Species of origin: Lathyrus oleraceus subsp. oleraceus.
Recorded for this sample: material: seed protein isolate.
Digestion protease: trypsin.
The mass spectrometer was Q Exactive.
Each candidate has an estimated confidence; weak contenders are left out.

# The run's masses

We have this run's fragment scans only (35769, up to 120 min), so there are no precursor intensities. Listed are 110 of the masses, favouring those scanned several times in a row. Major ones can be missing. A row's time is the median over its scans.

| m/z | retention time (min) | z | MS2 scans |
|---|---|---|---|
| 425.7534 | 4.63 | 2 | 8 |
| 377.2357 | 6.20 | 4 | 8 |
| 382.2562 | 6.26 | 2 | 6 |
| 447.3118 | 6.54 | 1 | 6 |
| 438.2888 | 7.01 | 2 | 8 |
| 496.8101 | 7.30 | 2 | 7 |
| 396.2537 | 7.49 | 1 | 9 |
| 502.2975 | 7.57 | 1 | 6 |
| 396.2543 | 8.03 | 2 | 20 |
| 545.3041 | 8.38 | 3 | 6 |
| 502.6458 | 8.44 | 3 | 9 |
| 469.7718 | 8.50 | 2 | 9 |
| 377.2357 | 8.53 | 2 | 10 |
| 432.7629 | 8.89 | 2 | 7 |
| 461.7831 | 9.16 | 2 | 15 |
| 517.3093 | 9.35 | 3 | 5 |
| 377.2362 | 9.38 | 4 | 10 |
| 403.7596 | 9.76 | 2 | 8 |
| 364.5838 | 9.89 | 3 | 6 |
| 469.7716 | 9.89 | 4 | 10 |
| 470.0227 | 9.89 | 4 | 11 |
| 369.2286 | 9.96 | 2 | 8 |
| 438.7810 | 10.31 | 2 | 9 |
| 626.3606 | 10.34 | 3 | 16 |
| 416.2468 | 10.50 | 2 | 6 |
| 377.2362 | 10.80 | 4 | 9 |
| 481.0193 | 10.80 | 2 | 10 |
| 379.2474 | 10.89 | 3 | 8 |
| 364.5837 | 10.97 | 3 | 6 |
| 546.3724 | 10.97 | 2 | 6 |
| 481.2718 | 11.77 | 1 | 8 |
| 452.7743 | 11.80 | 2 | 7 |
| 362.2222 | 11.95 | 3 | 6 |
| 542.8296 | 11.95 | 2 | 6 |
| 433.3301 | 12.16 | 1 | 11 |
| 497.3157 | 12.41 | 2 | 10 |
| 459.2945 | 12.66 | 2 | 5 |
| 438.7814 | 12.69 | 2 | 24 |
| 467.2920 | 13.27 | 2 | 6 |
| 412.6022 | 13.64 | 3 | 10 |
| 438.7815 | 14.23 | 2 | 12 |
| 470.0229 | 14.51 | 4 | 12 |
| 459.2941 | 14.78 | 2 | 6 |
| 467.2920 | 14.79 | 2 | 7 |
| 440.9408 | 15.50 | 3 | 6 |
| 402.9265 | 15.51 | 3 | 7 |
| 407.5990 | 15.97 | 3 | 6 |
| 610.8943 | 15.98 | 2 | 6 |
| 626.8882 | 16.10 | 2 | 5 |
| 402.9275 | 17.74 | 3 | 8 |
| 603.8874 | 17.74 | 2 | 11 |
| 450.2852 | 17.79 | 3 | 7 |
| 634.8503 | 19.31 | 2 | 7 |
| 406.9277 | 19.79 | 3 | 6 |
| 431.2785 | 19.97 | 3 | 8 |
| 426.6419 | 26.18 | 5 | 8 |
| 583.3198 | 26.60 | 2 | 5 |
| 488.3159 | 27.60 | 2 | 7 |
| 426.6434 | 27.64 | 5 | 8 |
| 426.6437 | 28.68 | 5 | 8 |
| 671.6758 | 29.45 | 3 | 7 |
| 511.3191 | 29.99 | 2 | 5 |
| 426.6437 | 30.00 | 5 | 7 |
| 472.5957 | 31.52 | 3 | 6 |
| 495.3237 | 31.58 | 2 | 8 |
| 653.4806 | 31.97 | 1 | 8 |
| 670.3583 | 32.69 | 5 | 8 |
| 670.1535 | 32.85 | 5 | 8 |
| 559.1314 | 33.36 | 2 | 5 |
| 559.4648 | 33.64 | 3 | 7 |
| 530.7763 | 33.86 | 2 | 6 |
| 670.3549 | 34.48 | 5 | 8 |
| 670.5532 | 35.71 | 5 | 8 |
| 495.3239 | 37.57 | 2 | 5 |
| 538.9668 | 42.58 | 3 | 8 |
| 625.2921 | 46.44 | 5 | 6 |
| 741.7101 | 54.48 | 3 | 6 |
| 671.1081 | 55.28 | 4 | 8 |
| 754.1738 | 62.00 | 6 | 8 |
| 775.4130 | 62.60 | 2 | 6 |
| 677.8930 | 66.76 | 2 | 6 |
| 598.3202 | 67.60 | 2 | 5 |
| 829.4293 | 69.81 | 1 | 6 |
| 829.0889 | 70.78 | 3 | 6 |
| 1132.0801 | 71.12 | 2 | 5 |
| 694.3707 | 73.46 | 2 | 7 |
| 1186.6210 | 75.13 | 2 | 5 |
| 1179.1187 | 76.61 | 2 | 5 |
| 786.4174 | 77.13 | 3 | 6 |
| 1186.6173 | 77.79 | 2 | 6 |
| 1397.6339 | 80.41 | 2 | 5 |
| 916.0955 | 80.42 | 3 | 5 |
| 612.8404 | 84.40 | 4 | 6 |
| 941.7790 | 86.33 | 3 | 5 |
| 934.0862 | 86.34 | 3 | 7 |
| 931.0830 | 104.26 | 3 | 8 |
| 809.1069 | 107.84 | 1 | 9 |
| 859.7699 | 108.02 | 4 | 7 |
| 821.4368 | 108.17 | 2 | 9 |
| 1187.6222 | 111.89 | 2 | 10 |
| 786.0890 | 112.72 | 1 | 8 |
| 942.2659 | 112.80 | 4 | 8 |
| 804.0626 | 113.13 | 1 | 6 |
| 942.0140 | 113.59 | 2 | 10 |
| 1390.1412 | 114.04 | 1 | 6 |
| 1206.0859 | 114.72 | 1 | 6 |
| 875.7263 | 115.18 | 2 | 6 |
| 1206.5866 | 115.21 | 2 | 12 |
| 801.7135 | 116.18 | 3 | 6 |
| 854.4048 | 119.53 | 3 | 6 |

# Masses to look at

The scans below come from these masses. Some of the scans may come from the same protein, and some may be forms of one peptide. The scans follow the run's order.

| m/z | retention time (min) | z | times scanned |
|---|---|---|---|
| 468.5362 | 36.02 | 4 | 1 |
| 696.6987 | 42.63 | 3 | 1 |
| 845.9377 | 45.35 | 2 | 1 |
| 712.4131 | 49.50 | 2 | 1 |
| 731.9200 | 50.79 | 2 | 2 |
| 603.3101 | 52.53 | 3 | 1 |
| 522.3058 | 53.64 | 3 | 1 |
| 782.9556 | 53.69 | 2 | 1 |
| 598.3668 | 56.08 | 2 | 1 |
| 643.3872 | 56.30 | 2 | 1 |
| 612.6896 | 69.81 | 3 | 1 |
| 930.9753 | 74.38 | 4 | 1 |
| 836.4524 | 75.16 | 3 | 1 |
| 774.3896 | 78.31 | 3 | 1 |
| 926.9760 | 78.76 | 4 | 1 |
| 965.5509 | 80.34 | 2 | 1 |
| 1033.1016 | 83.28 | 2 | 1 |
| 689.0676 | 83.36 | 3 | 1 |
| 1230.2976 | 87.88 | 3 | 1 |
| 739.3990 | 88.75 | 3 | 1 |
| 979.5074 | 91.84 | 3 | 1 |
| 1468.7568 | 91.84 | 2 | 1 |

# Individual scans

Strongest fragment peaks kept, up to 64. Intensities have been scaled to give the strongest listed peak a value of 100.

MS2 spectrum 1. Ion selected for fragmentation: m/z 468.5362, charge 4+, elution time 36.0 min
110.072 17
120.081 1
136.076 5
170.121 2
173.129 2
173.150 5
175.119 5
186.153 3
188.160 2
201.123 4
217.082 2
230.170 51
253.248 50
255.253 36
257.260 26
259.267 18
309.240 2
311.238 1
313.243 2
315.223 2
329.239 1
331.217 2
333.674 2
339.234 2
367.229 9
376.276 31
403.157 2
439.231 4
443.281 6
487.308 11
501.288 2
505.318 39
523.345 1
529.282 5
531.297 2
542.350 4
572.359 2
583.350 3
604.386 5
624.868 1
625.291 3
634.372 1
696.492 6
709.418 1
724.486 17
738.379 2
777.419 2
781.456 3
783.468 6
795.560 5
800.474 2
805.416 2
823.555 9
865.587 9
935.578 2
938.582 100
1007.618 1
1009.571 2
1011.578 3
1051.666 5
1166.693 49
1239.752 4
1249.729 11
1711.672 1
Rank 1: (tmt)-HK(tmt)VDIDTVEK(tmt)
Confidence: 99%
Protein: T-complex protein 1 subunit epsilon (KIW84_052782, A0A9D4WQZ2)
Ions assigned: 110.07 is imm(H); 173.13 is internal-TV-CO; 201.12 is internal-TV; 217.08 is internal-DT; 230.17 is tag ion; 339.23 is a1; 367.23 is b1; 376.28 is y1; 487.31 is y2-H2O; 505.32 is y2; 572.36 is internal-K(tmt)VD; 604.39 is y3; 634.37 is b7^2+; 696.49 is a2; 724.49 is b2; 795.56 is a3; 823.56 is b3; 938.58 is b4; 1051.67 is b5; 1166.69 is b6; 1249.73 is b7-H2O

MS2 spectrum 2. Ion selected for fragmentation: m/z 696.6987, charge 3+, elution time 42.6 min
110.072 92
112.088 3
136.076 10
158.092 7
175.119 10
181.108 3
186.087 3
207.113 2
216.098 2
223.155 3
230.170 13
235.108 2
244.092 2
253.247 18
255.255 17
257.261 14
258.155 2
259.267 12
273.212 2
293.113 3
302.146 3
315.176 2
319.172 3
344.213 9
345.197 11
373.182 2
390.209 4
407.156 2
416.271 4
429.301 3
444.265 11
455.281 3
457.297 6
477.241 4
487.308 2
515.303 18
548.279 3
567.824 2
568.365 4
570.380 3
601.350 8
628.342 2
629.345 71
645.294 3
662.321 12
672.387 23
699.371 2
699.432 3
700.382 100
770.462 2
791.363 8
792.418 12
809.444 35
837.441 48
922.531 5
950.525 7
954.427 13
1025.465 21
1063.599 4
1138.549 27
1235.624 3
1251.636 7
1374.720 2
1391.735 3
Rank 1: (tmt)-DVANAHILAYENASASGR
Confidence: 90%
Protein: NAD-dependent epimerase/dehydratase domain-containing protein (KIW84_010005, A0A9D5B967)
Ions assigned: 110.07 is imm(H); 112.09 is imm(R-NH3); 136.08 is imm(Y); 158.09 is y1-NH3; 175.12 is y1; 186.09 is internal-AN; 207.11 is internal-AY-CO; 216.10 is internal-ASG; 230.17 is tag ion; 235.11 is internal-AY; 244.09 is internal-EN; 293.11 is internal-YE; 302.15 is y3-NH3; 319.17 is y3; 345.20 is b1; 373.18 is y4-NH3; 390.21 is y4; 407.16 is internal-YEN; 416.27 is a2; 444.27 is b2; 477.24 is y5; 487.31 is a3; 515.30 is b3; 548.28 is y6; 567.82 is b9^2+; 601.35 is a4; 629.35 is b4; 645.29 is y7-NH3; 662.32 is y7; 672.39 is a5; 700.38 is b5; 791.36 is y8; 809.44 is a6; 837.44 is b6; 922.53 is a7; 950.53 is b7; 954.43 is y9; 1025.47 is y10; 1063.60 is b8; 1138.55 is y11; 1251.64 is y12

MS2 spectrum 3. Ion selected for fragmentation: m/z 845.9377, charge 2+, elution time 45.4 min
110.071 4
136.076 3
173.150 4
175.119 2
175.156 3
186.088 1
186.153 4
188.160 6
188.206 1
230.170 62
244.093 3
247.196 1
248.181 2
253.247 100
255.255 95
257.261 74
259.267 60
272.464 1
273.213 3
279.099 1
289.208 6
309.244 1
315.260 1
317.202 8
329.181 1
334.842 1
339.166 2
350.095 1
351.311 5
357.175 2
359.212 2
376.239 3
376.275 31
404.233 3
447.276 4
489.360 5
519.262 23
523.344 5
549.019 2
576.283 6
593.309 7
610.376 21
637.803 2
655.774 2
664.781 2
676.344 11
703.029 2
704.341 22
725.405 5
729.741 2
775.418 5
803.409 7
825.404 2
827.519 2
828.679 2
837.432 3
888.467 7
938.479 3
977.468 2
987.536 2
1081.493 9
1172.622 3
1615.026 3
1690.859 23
Rank 1: (tmt)-SSDGQVYDSFK(tmt)
Confidence: 99%
Protein: Purple acid phosphatase (KIW84_043786, A0A9D5AS75)
Ions assigned: 136.08 is imm(Y); 230.17 is tag ion; 289.21 is a1; 317.20 is b1; 376.24 is a2; 376.28 is y1; 404.23 is b2; 519.26 is b3; 523.34 is y2; 576.28 is b4; 610.38 is y3; 676.34 is a5; 704.34 is b5; 725.41 is y4; 775.42 is a6; 803.41 is b6; 837.43 is precursor-NH3^2+; 888.47 is y5; 987.54 is y6; 1081.49 is b8; 1172.62 is y8; 1690.86 is precursor

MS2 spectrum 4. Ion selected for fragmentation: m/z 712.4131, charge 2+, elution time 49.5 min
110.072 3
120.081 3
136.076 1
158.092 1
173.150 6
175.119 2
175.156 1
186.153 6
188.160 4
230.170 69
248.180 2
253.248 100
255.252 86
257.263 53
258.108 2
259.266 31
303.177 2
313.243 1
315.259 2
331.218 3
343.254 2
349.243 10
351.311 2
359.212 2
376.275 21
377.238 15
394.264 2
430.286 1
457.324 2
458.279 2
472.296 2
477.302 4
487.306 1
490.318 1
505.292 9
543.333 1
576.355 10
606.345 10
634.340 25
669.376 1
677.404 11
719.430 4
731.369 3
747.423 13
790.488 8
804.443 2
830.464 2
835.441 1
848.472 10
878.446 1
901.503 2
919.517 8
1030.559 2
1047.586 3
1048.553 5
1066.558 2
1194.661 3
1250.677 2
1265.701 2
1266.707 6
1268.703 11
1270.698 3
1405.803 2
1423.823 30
Rank 1: (tmt)-FQELTAEK(tmt)
Confidence: 99%
Protein: T-complex protein 1 subunit epsilon (KIW84_052782, A0A9D4WQZ2)
Ions assigned: 120.08 is imm(F); 230.17 is tag ion; 349.24 is a1; 376.28 is y1; 377.24 is b1; 477.30 is a2; 487.31 is y2-H2O; 505.29 is b2; 576.36 is y3; 606.35 is a3; 634.34 is b3; 677.40 is y4; 719.43 is a4; 747.42 is b4; 790.49 is y5; 830.46 is b5-H2O; 848.47 is b5; 901.50 is b6-H2O; 919.52 is b6; 1047.59 is y7; 1048.55 is b7; 1423.82 is precursor

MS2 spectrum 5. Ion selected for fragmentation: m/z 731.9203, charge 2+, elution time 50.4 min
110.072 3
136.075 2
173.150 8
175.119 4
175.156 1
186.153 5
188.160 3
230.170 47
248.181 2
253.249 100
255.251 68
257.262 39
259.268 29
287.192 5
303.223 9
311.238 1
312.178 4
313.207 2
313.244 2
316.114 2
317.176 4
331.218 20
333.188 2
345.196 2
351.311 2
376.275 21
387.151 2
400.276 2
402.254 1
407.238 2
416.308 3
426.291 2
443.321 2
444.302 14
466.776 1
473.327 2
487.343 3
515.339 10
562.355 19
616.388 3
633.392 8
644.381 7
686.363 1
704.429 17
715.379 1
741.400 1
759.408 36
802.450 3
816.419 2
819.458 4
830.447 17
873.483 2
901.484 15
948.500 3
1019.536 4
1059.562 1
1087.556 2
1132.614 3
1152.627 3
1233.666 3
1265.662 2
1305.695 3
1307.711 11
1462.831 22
Rank 1: (tmt)-TLAEDAAWK(tmt)
Confidence: 99%
Protein: NAD-dependent epimerase/dehydratase domain-containing protein (KIW84_010005, A0A9D5B967)
Ions assigned: 230.17 is tag ion; 303.22 is a1; 316.11 is internal-AED; 331.22 is b1; 376.28 is y1; 387.15 is internal-AEDA; 416.31 is a2; 426.29 is b2-H2O; 444.30 is b2; 487.34 is a3; 515.34 is b3; 562.36 is y2; 616.39 is a4; 633.39 is y3; 644.38 is b4; 704.43 is y4; 741.40 is b5-H2O; 759.41 is b5; 802.45 is a6; 819.46 is y5; 830.45 is b6; 873.48 is a7; 901.48 is b7; 948.50 is y6; 1019.54 is y7; 1059.56 is a8; 1087.56 is b8; 1132.61 is y8; 1462.83 is precursor

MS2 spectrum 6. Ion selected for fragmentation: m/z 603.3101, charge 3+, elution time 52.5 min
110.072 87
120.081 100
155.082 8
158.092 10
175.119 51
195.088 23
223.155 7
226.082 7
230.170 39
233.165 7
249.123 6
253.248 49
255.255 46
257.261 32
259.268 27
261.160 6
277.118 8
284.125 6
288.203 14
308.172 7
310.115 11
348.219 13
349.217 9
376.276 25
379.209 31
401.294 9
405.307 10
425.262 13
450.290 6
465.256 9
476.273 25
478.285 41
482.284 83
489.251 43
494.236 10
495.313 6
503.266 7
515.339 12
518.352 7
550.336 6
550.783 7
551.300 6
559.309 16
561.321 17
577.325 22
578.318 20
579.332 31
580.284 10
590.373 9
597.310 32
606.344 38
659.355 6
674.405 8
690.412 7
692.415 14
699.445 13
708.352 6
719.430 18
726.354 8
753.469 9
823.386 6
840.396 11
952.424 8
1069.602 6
Rank 1: (tmt)-FTQLHEDLTN(deam)GFR
Confidence: 99%
Protein: V-type proton ATPase catalytic subunit A (KIW84_076861, A0A9D4VYX9)
Ions assigned: 110.07 is imm(H); 120.08 is imm(F); 158.09 is y1-NH3; 175.12 is y1; 230.17 is tag ion; 379.21 is y3; 450.29 is a2; 478.29 is b2; 494.24 is y4; 550.78 is b7^2+; 597.31 is precursor-H2O^3+; 606.34 is b3; 719.43 is b4; 823.39 is y7

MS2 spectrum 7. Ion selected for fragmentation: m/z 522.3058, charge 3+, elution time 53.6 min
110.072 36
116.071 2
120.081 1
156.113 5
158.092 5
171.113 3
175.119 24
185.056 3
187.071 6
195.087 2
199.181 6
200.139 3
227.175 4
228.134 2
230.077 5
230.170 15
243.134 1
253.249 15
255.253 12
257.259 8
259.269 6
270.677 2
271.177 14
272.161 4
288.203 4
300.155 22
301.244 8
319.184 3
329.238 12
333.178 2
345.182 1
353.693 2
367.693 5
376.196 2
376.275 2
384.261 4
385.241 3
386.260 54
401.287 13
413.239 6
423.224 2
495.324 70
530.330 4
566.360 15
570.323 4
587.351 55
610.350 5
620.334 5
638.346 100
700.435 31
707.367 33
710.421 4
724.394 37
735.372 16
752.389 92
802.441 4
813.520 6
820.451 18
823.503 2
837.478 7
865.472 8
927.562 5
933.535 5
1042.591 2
Rank 1: (tmt)-VGHDNLIGEIIR
Confidence: 99%
Protein: V-type proton ATPase catalytic subunit A (KIW84_076861, A0A9D4VYX9)
Ions assigned: 110.07 is imm(H); 158.09 is y1-NH3; 171.11 is internal-IG; 175.12 is y1; 187.07 is internal-GE; 195.09 is internal-GH; 199.18 is internal-LI-CO; 200.14 is internal-NL-CO; 227.18 is internal-LI; 228.13 is internal-NL; 230.08 is internal-DN; 230.17 is tag ion; 243.13 is internal-EI; 271.18 is y2-NH3; 288.20 is y2; 300.16 is internal-IGE; 301.24 is a1; 329.24 is b1; 367.69 is b5-H2O^2+; 384.26 is y3-NH3; 386.26 is b2; 401.29 is y3; 413.24 is internal-LIGE; 495.32 is a3; 530.33 is y4; 570.32 is y5-NH3; 587.35 is y5; 610.35 is a4; 620.33 is b4-H2O; 638.35 is b4; 700.44 is y6; 724.39 is a5; 752.39 is b5; 813.52 is y7; 837.48 is a6; 865.47 is b6; 927.56 is y8; 1042.59 is y9

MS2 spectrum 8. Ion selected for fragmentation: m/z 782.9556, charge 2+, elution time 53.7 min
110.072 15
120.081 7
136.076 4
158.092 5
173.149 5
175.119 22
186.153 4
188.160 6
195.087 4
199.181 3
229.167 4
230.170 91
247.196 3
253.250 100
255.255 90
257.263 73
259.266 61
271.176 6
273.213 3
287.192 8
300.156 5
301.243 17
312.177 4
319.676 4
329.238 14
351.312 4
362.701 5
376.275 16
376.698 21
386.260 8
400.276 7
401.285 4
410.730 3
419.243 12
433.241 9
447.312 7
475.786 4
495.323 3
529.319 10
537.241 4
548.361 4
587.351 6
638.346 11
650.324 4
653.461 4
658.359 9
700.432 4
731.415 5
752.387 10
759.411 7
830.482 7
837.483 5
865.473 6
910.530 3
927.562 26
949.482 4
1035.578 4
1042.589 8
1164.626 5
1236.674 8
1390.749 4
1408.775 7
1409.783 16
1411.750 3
Same neutral mass as scan 7, in a different charge state and at about the same time. Recurring here: that scan's b5, b6, y1, y3, y5, y6, y8 and y9.
Rank 1: (tmt)-VGHDNLIGEIIR
Confidence: 99%
Protein: V-type proton ATPase catalytic subunit A (KIW84_076861, A0A9D4VYX9)
Ions assigned: 110.07 is imm(H); 158.09 is y1-NH3; 175.12 is y1; 230.17 is tag ion; 271.18 is y2-NH3; 300.16 is internal-IGE; 301.24 is a1; 329.24 is b1; 386.26 is b2; 401.29 is y3; 433.24 is b6^2+; 495.32 is a3; 587.35 is y5; 638.35 is b4; 700.43 is y6; 752.39 is b5; 837.48 is a6; 865.47 is b6; 910.53 is y8-NH3; 927.56 is y8; 1035.58 is b8; 1042.59 is y9; 1164.63 is b9; 1236.67 is y11

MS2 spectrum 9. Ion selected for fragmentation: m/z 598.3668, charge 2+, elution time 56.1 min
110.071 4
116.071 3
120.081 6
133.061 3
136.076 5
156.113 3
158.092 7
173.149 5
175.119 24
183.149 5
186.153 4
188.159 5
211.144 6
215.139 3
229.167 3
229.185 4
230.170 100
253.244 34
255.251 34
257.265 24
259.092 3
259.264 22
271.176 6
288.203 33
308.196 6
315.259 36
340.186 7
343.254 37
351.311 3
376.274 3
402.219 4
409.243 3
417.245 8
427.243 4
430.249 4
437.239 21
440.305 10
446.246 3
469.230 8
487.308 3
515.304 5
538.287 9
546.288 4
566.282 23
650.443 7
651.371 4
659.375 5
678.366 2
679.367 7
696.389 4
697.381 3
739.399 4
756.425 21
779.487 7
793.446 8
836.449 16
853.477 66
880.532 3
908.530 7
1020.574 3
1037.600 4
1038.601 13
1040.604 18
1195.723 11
Rank 1: (tmt)-LPPLEEIR
Confidence: 99%
Protein: DUF2470 domain-containing protein (KIW84_032982, A0A9D5AXE0)
Ions assigned: 158.09 is y1-NH3; 175.12 is y1; 230.17 is tag ion; 271.18 is y2-NH3; 288.20 is y2; 308.20 is internal-PPL; 315.26 is a1; 340.19 is internal-PLE; 343.25 is b1; 417.25 is y3; 427.24 is y7^2+; 437.24 is internal-PPLE; 440.31 is b2; 469.23 is internal-PLEE; 546.29 is y4; 566.28 is internal-PPLEE; 650.44 is b4; 659.38 is y5; 679.37 is internal-PPLEEI; 739.40 is y6-NH3; 756.43 is y6; 779.49 is b5; 836.45 is y7-NH3; 853.48 is y7; 880.53 is a6; 908.53 is b6; 1195.72 is precursor

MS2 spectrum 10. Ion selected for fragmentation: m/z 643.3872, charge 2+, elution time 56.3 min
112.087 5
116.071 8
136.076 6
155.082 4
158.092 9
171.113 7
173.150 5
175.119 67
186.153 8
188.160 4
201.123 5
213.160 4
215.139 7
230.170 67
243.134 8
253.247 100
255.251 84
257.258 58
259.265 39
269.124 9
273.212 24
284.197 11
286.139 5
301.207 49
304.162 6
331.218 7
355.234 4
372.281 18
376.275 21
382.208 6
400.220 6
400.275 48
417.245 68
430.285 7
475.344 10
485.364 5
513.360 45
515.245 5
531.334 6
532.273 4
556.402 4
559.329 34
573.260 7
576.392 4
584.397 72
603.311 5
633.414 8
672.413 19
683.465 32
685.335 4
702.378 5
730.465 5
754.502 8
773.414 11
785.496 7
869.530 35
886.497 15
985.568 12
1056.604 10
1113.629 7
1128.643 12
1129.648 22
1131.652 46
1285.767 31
Rank 1: (tmt)-AVLAVADLER
Confidence: 99%
Protein: T-complex protein 1 subunit epsilon (KIW84_052782, A0A9D4WQZ2)
Ions assigned: 112.09 is imm(R-NH3); 158.09 is y1-NH3; 171.11 is internal-AV; 175.12 is y1; 213.16 is internal-VL; 215.14 is internal-LE-CO; 230.17 is tag ion; 243.13 is internal-LE; 273.21 is a1; 284.20 is internal-VLA; 286.14 is internal-VAD; 301.21 is b1; 304.16 is y2; 355.23 is internal-LAVA; 372.28 is a2; 400.22 is y3-NH3; 400.28 is b2; 417.25 is y3; 485.36 is a3; 513.36 is b3; 515.25 is y4-NH3; 532.27 is y4; 556.40 is a4; 584.40 is b4; 603.31 is y5; 683.47 is b5; 702.38 is y6; 754.50 is b6; 773.41 is y7; 869.53 is b7; 886.50 is y8; 985.57 is y9; 1285.77 is precursor

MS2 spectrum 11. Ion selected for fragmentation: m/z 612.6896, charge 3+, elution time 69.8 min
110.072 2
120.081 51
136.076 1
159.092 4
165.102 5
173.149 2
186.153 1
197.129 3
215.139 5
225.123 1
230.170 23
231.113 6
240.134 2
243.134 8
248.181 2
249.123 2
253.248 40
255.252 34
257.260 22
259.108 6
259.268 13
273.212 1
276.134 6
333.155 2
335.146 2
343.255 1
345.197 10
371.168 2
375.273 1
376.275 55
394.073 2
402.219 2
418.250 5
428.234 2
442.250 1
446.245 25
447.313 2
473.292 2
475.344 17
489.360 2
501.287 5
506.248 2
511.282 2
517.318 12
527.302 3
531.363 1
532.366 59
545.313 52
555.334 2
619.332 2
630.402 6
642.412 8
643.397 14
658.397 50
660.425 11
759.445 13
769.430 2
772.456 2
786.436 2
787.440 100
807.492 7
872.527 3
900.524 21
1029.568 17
Rank 1: (tmt)-DTVLELEFQGVK(tmt)
Confidence: 99%
Protein: V-type proton ATPase catalytic subunit A (KIW84_076861, A0A9D4VYX9)
Ions assigned: 120.08 is imm(F); 215.14 is internal-LE-CO; 225.12 is internal-LE-H2O; 230.17 is tag ion; 243.13 is internal-LE; 276.13 is internal-FQ; 333.16 is internal-FQG; 345.20 is b1; 376.28 is y1; 418.25 is a2; 428.23 is b2-H2O; 446.25 is b2; 475.34 is y2; 517.32 is a3; 527.30 is b3-H2O; 532.37 is y3; 545.31 is b3; 630.40 is a4; 642.41 is y4-H2O; 643.40 is y4-NH3; 658.40 is b4; 660.43 is y4; 759.45 is a5; 769.43 is b5-H2O; 787.44 is b5; 807.49 is y5; 872.53 is a6; 900.52 is b6; 1029.57 is b7

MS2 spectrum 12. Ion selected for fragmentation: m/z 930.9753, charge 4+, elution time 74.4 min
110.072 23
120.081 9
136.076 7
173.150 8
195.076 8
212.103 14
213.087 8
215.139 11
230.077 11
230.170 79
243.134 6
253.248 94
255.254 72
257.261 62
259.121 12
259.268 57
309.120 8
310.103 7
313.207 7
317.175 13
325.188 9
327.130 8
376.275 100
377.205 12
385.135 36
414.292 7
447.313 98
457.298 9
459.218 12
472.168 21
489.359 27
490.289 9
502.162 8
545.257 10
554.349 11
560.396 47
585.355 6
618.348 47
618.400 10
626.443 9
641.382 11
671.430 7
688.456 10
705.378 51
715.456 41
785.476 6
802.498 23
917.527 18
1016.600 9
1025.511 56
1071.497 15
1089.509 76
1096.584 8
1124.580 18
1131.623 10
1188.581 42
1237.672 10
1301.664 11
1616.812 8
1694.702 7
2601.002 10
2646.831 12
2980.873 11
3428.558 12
Rank 1: (tmt)-M(ox)LQSPDGDVIISNDGATILEQM(ox)DVDNQIAK(tmt)
Confidence: 99%
Protein: T-complex protein 1 subunit epsilon (KIW84_052782, A0A9D4WQZ2)
Ions assigned: 230.17 is tag ion; 376.28 is y1; 377.21 is b1; 385.14 is internal-PDGD; 447.31 is y2; 490.29 is b2; 554.35 is b3-CH4SO; 560.40 is y3; 618.35 is b3; 641.38 is b4-CH4SO; 671.43 is y4-NH3; 688.46 is y4; 705.38 is b4; 785.48 is y5-NH3; 802.50 is y5; 917.53 is y6; 1016.60 is y7; 1025.51 is b8-CH4SO; 1071.50 is b8-H2O; 1089.51 is b8; 1124.58 is b9-CH4SO; 1131.62 is y8; 1188.58 is b9; 1301.66 is b10

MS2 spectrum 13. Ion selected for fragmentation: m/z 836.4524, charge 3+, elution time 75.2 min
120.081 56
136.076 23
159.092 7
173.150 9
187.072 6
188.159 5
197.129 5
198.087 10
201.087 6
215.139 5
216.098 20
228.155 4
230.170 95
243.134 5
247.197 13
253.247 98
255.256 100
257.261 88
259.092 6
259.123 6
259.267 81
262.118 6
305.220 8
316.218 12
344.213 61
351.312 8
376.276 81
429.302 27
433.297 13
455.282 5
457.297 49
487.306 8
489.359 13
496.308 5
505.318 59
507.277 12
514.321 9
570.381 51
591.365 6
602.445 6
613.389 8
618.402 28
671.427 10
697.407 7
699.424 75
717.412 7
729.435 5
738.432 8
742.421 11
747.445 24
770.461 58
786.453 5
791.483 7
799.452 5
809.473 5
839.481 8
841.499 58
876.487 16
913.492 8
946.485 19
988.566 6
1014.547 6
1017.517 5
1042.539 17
Rank 1: (tmt)-NYPLNDAAETVGEIGSTIGK(tmt)
Confidence: 90%
Protein: 3,4-dihydroxy-2-butanone kinase (KIW84_013494, A0A9D5BK77)
Ions assigned: 136.08 is imm(Y); 230.17 is tag ion; 316.22 is a1; 344.21 is b1; 376.28 is y1; 433.30 is y2; 507.28 is b2; 717.41 is b4; 791.48 is y6; 946.49 is b6; 1017.52 is b7
Likely also present: (tmt)-VANVEGGGEFTISSAEEIIK(tmt) (3+), giving 489.36 is y2; 514.32 is b3; 602.45 is y3; 613.39 is b4; 799.45 is b6; 913.49 is b8; 1042.54 is b9

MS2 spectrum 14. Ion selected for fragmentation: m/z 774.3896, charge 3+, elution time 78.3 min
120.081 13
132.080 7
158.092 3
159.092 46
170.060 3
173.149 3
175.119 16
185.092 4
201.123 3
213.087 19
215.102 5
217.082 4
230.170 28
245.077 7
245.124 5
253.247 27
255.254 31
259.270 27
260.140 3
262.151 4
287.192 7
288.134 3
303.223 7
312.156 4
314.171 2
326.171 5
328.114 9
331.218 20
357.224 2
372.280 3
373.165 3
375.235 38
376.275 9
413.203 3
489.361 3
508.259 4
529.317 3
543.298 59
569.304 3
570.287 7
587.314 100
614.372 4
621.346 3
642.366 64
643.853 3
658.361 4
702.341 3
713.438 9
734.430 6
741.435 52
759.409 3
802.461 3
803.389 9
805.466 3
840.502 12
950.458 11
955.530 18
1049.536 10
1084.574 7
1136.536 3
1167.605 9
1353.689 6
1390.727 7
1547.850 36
Rank 1: (tmt)-TPDVVVDETWFTDPDLSR
Confidence: 99%
Protein: NAD-dependent epimerase/dehydratase domain-containing protein (KIW84_010005, A0A9D5B967)
Ions assigned: 120.08 is imm(F); 158.09 is y1-NH3; 159.09 is imm(W); 175.12 is y1; 185.09 is internal-PD-CO; 201.12 is internal-LS; 213.09 is internal-PD; 215.10 is internal-DV; 217.08 is internal-TD; 230.17 is tag ion; 245.08 is internal-DE; 245.12 is y2-NH3; 260.14 is internal-TW-CO; 262.15 is y2; 288.13 is internal-TW; 303.22 is a1; 312.16 is internal-PDV; 314.17 is internal-DVV; 326.17 is internal-PDL; 328.11 is internal-DPD; 331.22 is b1; 357.22 is y3-H2O; 375.24 is y3; 413.20 is internal-PDLS; 543.30 is b3; 569.30 is y5-H2O; 570.29 is y5-NH3; 587.31 is y5; 614.37 is a4; 642.37 is b4; 702.34 is y6; 713.44 is a5; 741.44 is b5; 803.39 is y7; 840.50 is b6; 950.46 is y8; 955.53 is b7; 1084.57 is b8; 1136.54 is y9; 1167.61 is b9-H2O; 1353.69 is b10-H2O

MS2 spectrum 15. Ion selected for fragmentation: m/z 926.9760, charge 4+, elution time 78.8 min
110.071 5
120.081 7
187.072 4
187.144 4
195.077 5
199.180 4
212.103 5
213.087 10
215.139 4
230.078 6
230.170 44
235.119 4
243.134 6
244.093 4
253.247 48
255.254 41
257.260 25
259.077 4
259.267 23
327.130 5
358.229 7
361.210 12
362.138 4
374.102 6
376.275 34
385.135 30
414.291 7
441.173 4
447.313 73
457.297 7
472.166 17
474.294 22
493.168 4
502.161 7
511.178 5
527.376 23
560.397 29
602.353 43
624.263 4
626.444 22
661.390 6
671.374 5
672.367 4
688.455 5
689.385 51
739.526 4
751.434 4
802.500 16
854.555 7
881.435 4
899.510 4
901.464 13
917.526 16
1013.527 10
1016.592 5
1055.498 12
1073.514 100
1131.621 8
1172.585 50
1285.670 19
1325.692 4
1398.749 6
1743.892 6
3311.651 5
Against scan 12, this peptide measures about 16.00 Da lighter. Shared peaks include that scan's y1, y2, y3, y4, y5, y6, y7 and y8. Shifted by that mass: that scan's b1 to 361.21, b2 to 474.29, b3 to 602.35, b4 to 689.39, b8 to 1073.51.
Rank 1: (tmt)-MLQSPDGDVIISNDGATILEQM(ox)DVDNQIAK(tmt)
Confidence: 99%
Protein: T-complex protein 1 subunit epsilon (KIW84_052782, A0A9D4WQZ2)
Ions assigned: 187.14 is internal-TI-CO; 213.09 is internal-PD; 215.14 is internal-TI; 230.08 is internal-ND; 230.17 is tag ion; 243.13 is internal-LE; 244.09 is internal-DGA; 361.21 is b1; 362.14 is internal-M(ox)DV; 376.28 is y1; 385.14 is internal-PDGD; 447.31 is y2; 474.29 is b2; 560.40 is y3; 602.35 is b3; 661.39 is a4; 671.37 is b4-H2O; 688.46 is y4; 689.39 is b4; 802.50 is y5; 899.51 is y6-H2O; 901.46 is b6; 917.53 is y6; 1016.59 is y7; 1055.50 is b8-H2O; 1073.51 is b8; 1131.62 is y8; 1172.59 is b9; 1285.67 is b10; 1398.75 is b11

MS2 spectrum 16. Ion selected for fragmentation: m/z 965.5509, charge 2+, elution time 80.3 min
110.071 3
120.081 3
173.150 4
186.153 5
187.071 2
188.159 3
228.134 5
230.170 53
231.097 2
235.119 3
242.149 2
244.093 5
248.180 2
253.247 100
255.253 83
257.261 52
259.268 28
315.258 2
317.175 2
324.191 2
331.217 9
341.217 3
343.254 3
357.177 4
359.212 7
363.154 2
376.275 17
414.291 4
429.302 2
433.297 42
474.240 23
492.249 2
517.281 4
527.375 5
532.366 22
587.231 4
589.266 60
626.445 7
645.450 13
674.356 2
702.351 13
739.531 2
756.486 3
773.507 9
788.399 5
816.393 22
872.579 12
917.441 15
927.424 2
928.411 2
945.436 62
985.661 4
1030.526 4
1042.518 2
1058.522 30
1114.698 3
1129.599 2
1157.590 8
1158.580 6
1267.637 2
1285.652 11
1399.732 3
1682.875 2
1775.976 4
Rank 1: (tmt)-EDDLNEIVQLVGK(tmt)
Confidence: 99%
Protein: V-type proton ATPase catalytic subunit A (KIW84_076861, A0A9D4VYX9)
Ions assigned: 228.13 is internal-LN; 230.17 is tag ion; 242.15 is internal-QL; 244.09 is internal-NE; 331.22 is a1; 341.22 is internal-IVQ; 357.18 is internal-LNE; 359.21 is b1; 376.28 is y1; 433.30 is y2; 474.24 is b2; 532.37 is y3; 589.27 is b3; 645.45 is y4; 674.36 is a4; 702.35 is b4; 756.49 is y5-NH3; 773.51 is y5; 788.40 is a5; 816.39 is b5; 872.58 is y6; 917.44 is a6; 927.42 is b6-H2O; 928.41 is b6-NH3; 945.44 is b6; 985.66 is y7; 1030.53 is a7; 1058.52 is b7; 1114.70 is y8; 1129.60 is a8; 1157.59 is b8; 1267.64 is b9-H2O; 1285.65 is b9

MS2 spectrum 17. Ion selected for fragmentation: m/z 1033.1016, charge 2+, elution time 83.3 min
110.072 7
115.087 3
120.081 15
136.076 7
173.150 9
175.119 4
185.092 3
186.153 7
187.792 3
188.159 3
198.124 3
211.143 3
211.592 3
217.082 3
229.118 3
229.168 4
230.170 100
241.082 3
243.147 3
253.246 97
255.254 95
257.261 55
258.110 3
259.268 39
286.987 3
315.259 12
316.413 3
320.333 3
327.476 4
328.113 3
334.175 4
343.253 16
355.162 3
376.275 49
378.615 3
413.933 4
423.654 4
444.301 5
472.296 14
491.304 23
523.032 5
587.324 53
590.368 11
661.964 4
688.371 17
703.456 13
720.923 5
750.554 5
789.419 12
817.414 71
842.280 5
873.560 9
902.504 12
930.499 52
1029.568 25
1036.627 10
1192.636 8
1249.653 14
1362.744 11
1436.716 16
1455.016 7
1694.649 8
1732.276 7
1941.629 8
Rank 1: (tmt)-LEDTELVYGIIVDK(tmt)
Confidence: 99%
Protein: T-complex protein 1 subunit epsilon (KIW84_052782, A0A9D4WQZ2)
Ions assigned: 136.08 is imm(Y); 217.08 is internal-DT; 230.17 is tag ion; 315.26 is a1; 334.18 is internal-YGI; 343.25 is b1; 376.28 is y1; 444.30 is a2; 472.30 is b2; 491.30 is y2; 587.32 is b3; 590.37 is y3; 688.37 is b4; 703.46 is y4; 789.42 is a5; 817.41 is b5; 873.56 is y6; 902.50 is a6; 930.50 is b6; 1029.57 is b7; 1036.63 is y7; 1192.64 is b8; 1249.65 is b9; 1362.74 is b10

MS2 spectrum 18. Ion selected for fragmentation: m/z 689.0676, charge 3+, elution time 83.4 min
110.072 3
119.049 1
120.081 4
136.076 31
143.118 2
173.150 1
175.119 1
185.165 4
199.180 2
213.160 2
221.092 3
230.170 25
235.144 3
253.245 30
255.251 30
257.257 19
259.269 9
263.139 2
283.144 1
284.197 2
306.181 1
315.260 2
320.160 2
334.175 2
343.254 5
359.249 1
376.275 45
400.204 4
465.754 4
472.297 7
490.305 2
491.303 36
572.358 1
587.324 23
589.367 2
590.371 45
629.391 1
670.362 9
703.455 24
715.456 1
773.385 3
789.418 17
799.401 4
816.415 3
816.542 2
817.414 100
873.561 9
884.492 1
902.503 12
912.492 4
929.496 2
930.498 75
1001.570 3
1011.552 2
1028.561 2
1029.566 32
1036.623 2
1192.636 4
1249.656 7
The same neutral mass as scan 17, at another charge and at about the same time. The peaks in common include scan 17's b8, b9, y1, y2, y3, y4, y6 and y7.
Rank 1: (tmt)-LEDTELVYGIIVDK(tmt)
Confidence: 99%
Protein: T-complex protein 1 subunit epsilon (KIW84_052782, A0A9D4WQZ2)
Ions assigned: 136.08 is imm(Y); 185.17 is internal-LV-CO; 213.16 is internal-LV; 221.09 is internal-YG; 230.17 is tag ion; 235.14 is internal-VY-CO; 263.14 is internal-VY; 284.20 is internal-GII; 315.26 is a1; 320.16 is internal-VYG; 334.18 is internal-YGI; 343.25 is b1; 359.25 is y1-NH3; 376.28 is y1; 472.30 is b2; 491.30 is y2; 572.36 is y3-H2O; 587.32 is b3; 590.37 is y3; 670.36 is b4-H2O; 703.46 is y4; 789.42 is a5; 799.40 is b5-H2O; 816.54 is y5; 817.41 is b5; 873.56 is y6; 902.50 is a6; 912.49 is b6-H2O; 930.50 is b6; 1001.57 is a7; 1011.55 is b7-H2O; 1029.57 is b7; 1036.62 is y7; 1192.64 is b8; 1249.66 is b9

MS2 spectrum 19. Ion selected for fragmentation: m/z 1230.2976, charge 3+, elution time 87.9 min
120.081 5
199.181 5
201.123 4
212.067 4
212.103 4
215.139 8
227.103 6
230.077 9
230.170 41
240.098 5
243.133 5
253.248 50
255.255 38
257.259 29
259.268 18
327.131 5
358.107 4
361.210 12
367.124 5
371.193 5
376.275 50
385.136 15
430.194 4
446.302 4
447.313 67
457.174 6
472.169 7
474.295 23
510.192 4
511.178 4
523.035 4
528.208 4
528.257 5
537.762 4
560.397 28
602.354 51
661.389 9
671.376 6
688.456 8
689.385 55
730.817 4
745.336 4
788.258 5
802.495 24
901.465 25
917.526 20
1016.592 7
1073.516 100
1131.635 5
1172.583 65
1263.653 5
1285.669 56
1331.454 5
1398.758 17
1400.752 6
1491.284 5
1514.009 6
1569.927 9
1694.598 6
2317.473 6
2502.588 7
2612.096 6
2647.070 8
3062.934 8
Against scan 15, this peptide measures about 16.00 Da lighter. The peaks in common include scan 15's b11, y1, y2, y3, y4, y5, y6 and y7.
Rank 1: (tmt)-MLQSPDGDVIISNDGATILEQMDVDNQIAK(tmt)
Confidence: 99%
Protein: T-complex protein 1 subunit epsilon (KIW84_052782, A0A9D4WQZ2)
Ions assigned: 201.12 is internal-IS; 215.14 is internal-TI; 230.08 is internal-ND; 230.17 is tag ion; 243.13 is internal-LE; 361.21 is b1; 371.19 is internal-LEQ; 376.28 is y1; 385.14 is internal-PDGD; 430.19 is internal-ISND; 446.30 is a2; 447.31 is y2; 474.30 is b2; 560.40 is y3; 602.35 is b3; 661.39 is a4; 671.38 is b4-H2O; 688.46 is y4; 689.39 is b4; 802.50 is y5; 901.47 is b6; 917.53 is y6; 1016.59 is y7; 1073.52 is b8; 1172.58 is b9; 1285.67 is b10; 1398.76 is b11

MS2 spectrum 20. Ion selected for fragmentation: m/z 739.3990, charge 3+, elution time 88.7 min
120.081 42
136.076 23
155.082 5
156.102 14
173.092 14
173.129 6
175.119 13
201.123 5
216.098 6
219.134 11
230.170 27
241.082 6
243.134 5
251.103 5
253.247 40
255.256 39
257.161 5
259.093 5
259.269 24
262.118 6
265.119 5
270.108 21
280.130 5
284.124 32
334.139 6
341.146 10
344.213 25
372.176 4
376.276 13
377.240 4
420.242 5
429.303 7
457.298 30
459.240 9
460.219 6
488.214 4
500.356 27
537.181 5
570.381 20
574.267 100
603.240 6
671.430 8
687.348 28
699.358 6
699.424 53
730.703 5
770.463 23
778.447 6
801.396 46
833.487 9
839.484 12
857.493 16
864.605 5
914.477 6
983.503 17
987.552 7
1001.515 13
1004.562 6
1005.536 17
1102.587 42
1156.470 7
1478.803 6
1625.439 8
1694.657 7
Rank 1: (tmt)-DNDINLSLPGDAFDLIVR
Confidence: 99%
Protein: Peroxidase (KIW84_012041, A0A9D5BGI7)
Ions assigned: 120.08 is imm(F); 175.12 is y1; 230.17 is tag ion; 257.16 is y2-NH3; 270.11 is internal-PGD; 334.14 is internal-DAF; 341.15 is internal-PGDA; 459.24 is b2; 488.21 is internal-PGDAF; 500.36 is y4; 574.27 is b3; 603.24 is internal-PGDAFD; 687.35 is b4; 801.40 is b5; 833.49 is y7; 914.48 is b6; 983.50 is b7-H2O; 1001.52 is b7; 1005.54 is y9; 1102.59 is y10

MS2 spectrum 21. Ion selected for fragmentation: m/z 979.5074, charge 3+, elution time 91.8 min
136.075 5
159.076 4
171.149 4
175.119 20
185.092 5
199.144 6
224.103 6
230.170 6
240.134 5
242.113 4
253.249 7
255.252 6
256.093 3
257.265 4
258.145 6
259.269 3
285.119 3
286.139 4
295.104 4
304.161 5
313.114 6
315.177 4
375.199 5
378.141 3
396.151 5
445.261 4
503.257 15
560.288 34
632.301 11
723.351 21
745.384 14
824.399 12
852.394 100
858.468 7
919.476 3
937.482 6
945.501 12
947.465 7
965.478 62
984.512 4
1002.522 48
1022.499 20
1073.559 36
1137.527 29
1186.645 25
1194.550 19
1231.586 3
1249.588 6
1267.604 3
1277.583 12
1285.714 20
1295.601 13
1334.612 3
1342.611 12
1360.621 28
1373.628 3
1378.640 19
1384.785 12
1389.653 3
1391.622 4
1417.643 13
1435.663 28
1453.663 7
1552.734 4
Rank 1: (tmt)-SQDYEIGDGTTGVVVLAGSLLEQAER
Confidence: 99%
Protein: T-complex protein 1 subunit epsilon (KIW84_052782, A0A9D4WQZ2)
Ions assigned: 136.08 is imm(Y); 159.08 is internal-GT; 171.15 is internal-VV-CO; 175.12 is y1; 199.14 is internal-VV; 230.17 is tag ion; 240.13 is internal-TGV-H2O; 258.15 is internal-TGV; 286.14 is internal-IGD; 304.16 is y2; 375.20 is y3; 445.26 is b2; 503.26 is y4; 560.29 is b3; 632.30 is y5; 723.35 is b4; 745.38 is y6; 824.40 is a5; 852.39 is b5; 858.47 is y7; 937.48 is a6; 945.50 is y8; 947.47 is b6-H2O; 965.48 is b6; 984.51 is y9-H2O; 1002.52 is y9; 1022.50 is b7; 1073.56 is y10; 1137.53 is b8; 1186.65 is y11; 1194.55 is b9; 1267.60 is a10; 1277.58 is b10-H2O; 1285.71 is y12; 1295.60 is b10; 1378.64 is b11-H2O; 1384.79 is y13; 1435.66 is b12-H2O; 1453.66 is b12; 1552.73 is b13

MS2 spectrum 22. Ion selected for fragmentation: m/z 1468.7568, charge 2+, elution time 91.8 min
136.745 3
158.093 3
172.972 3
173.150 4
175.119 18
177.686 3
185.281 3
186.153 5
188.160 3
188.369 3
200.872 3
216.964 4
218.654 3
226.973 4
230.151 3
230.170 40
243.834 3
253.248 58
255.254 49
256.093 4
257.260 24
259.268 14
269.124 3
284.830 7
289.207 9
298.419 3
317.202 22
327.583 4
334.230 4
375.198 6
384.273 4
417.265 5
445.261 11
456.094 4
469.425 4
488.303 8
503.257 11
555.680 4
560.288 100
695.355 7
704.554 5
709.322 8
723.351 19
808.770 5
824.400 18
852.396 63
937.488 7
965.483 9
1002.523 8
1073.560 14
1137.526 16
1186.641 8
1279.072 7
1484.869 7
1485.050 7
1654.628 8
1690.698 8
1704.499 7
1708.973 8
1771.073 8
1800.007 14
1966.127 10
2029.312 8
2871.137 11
Same neutral mass as scan 21, in a different charge state and at about the same time. The peaks in common include scan 21's b6, b8, y1, y3, y4, y9, y10 and y11.
Rank 1: (tmt)-SQDYEIGDGTTGVVVLAGSLLEQAER
Confidence: 99%
Protein: T-complex protein 1 subunit epsilon (KIW84_052782, A0A9D4WQZ2)
Ions assigned: 158.09 is y1-NH3; 175.12 is y1; 230.17 is tag ion; 289.21 is a1; 317.20 is b1; 375.20 is y3; 417.27 is a2; 445.26 is b2; 503.26 is y4; 560.29 is b3; 695.36 is a4; 723.35 is b4; 824.40 is a5; 852.40 is b5; 937.49 is a6; 965.48 is b6; 1002.52 is y9; 1073.56 is y10; 1137.53 is b8; 1186.64 is y11

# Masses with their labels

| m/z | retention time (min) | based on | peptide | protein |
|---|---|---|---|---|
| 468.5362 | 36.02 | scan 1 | (tmt)-HK(tmt)VDIDTVEK(tmt) | T-complex protein 1 subunit epsilon (A0A9D4WQZ2) |
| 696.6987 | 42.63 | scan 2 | (tmt)-DVANAHILAYENASASGR | NAD-dependent epimerase/dehydratase domain-containing protein (A0A9D5B967) |
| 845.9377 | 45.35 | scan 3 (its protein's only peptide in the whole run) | (tmt)-SSDGQVYDSFK(tmt) | Purple acid phosphatase (A0A9D5AS75) (rests on one peptide) |
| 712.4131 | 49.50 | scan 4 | (tmt)-FQELTAEK(tmt) | T-complex protein 1 subunit epsilon (A0A9D4WQZ2) |
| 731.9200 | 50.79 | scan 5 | (tmt)-TLAEDAAWK(tmt) | NAD-dependent epimerase/dehydratase domain-containing protein (A0A9D5B967) |
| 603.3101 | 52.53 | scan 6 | (tmt)-FTQLHEDLTN(deam)GFR | V-type proton ATPase catalytic subunit A (A0A9D4VYX9) |
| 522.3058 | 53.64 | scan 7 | (tmt)-VGHDNLIGEIIR | V-type proton ATPase catalytic subunit A (A0A9D4VYX9) |
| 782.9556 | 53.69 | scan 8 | (tmt)-VGHDNLIGEIIR | V-type proton ATPase catalytic subunit A (A0A9D4VYX9) |
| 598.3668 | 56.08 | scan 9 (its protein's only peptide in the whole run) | (tmt)-LPPLEEIR | DUF2470 domain-containing protein (A0A9D5AXE0) (rests on one peptide) |
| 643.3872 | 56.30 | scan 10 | (tmt)-AVLAVADLER | T-complex protein 1 subunit epsilon (A0A9D4WQZ2) |
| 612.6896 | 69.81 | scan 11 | (tmt)-DTVLELEFQGVK(tmt) | V-type proton ATPase catalytic subunit A (A0A9D4VYX9) |
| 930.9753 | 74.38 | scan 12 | (tmt)-M(ox)LQSPDGDVIISNDGATILEQM(ox)DVDNQIAK(tmt) | T-complex protein 1 subunit epsilon (A0A9D4WQZ2) |
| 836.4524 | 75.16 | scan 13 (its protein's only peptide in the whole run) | (tmt)-NYPLNDAAETVGEIGSTIGK(tmt) | 3,4-dihydroxy-2-butanone kinase (A0A9D5BK77) (rests on one peptide) |
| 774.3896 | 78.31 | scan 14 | (tmt)-TPDVVVDETWFTDPDLSR | NAD-dependent epimerase/dehydratase domain-containing protein (A0A9D5B967) |
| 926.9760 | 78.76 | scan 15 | (tmt)-MLQSPDGDVIISNDGATILEQM(ox)DVDNQIAK(tmt) | T-complex protein 1 subunit epsilon (A0A9D4WQZ2) |
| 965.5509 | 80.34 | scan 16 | (tmt)-EDDLNEIVQLVGK(tmt) | V-type proton ATPase catalytic subunit A (A0A9D4VYX9) |
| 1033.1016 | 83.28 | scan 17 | (tmt)-LEDTELVYGIIVDK(tmt) | T-complex protein 1 subunit epsilon (A0A9D4WQZ2) |
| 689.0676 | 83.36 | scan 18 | (tmt)-LEDTELVYGIIVDK(tmt) | T-complex protein 1 subunit epsilon (A0A9D4WQZ2) |
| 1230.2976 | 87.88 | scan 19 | (tmt)-MLQSPDGDVIISNDGATILEQMDVDNQIAK(tmt) | T-complex protein 1 subunit epsilon (A0A9D4WQZ2) |
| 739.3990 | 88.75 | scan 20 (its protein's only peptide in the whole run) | (tmt)-DNDINLSLPGDAFDLIVR | Peroxidase (A0A9D5BGI7) (rests on one peptide) |
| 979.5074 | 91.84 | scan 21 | (tmt)-SQDYEIGDGTTGVVVLAGSLLEQAER | T-complex protein 1 subunit epsilon (A0A9D4WQZ2) |
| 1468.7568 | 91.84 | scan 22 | (tmt)-SQDYEIGDGTTGVVVLAGSLLEQAER | T-complex protein 1 subunit epsilon (A0A9D4WQZ2) |

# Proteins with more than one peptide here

- Scans 1, 4, 10, 12, 15, 17, 18, 19, 21 and 22: 6 peptides of T-complex protein 1 subunit epsilon (KIW84_052782, A0A9D4WQZ2). These scans cover residues 56-85, 93-118, 188-197, 215-228, 260-269 and 341-348 of its 535 residues.
- Scans 2, 5 and 14: 3 peptides of NAD-dependent epimerase/dehydratase domain-containing protein (KIW84_010005, A0A9D5B967). These scans cover residues 141-158, 169-177 and 232-249 of its 325 residues.
- Scans 6, 7, 8, 11 and 16: 4 peptides of V-type proton ATPase catalytic subunit A (KIW84_076861, A0A9D4VYX9). These scans cover residues 48-59, 191-202, 489-501 and 604-616 of its 623 residues.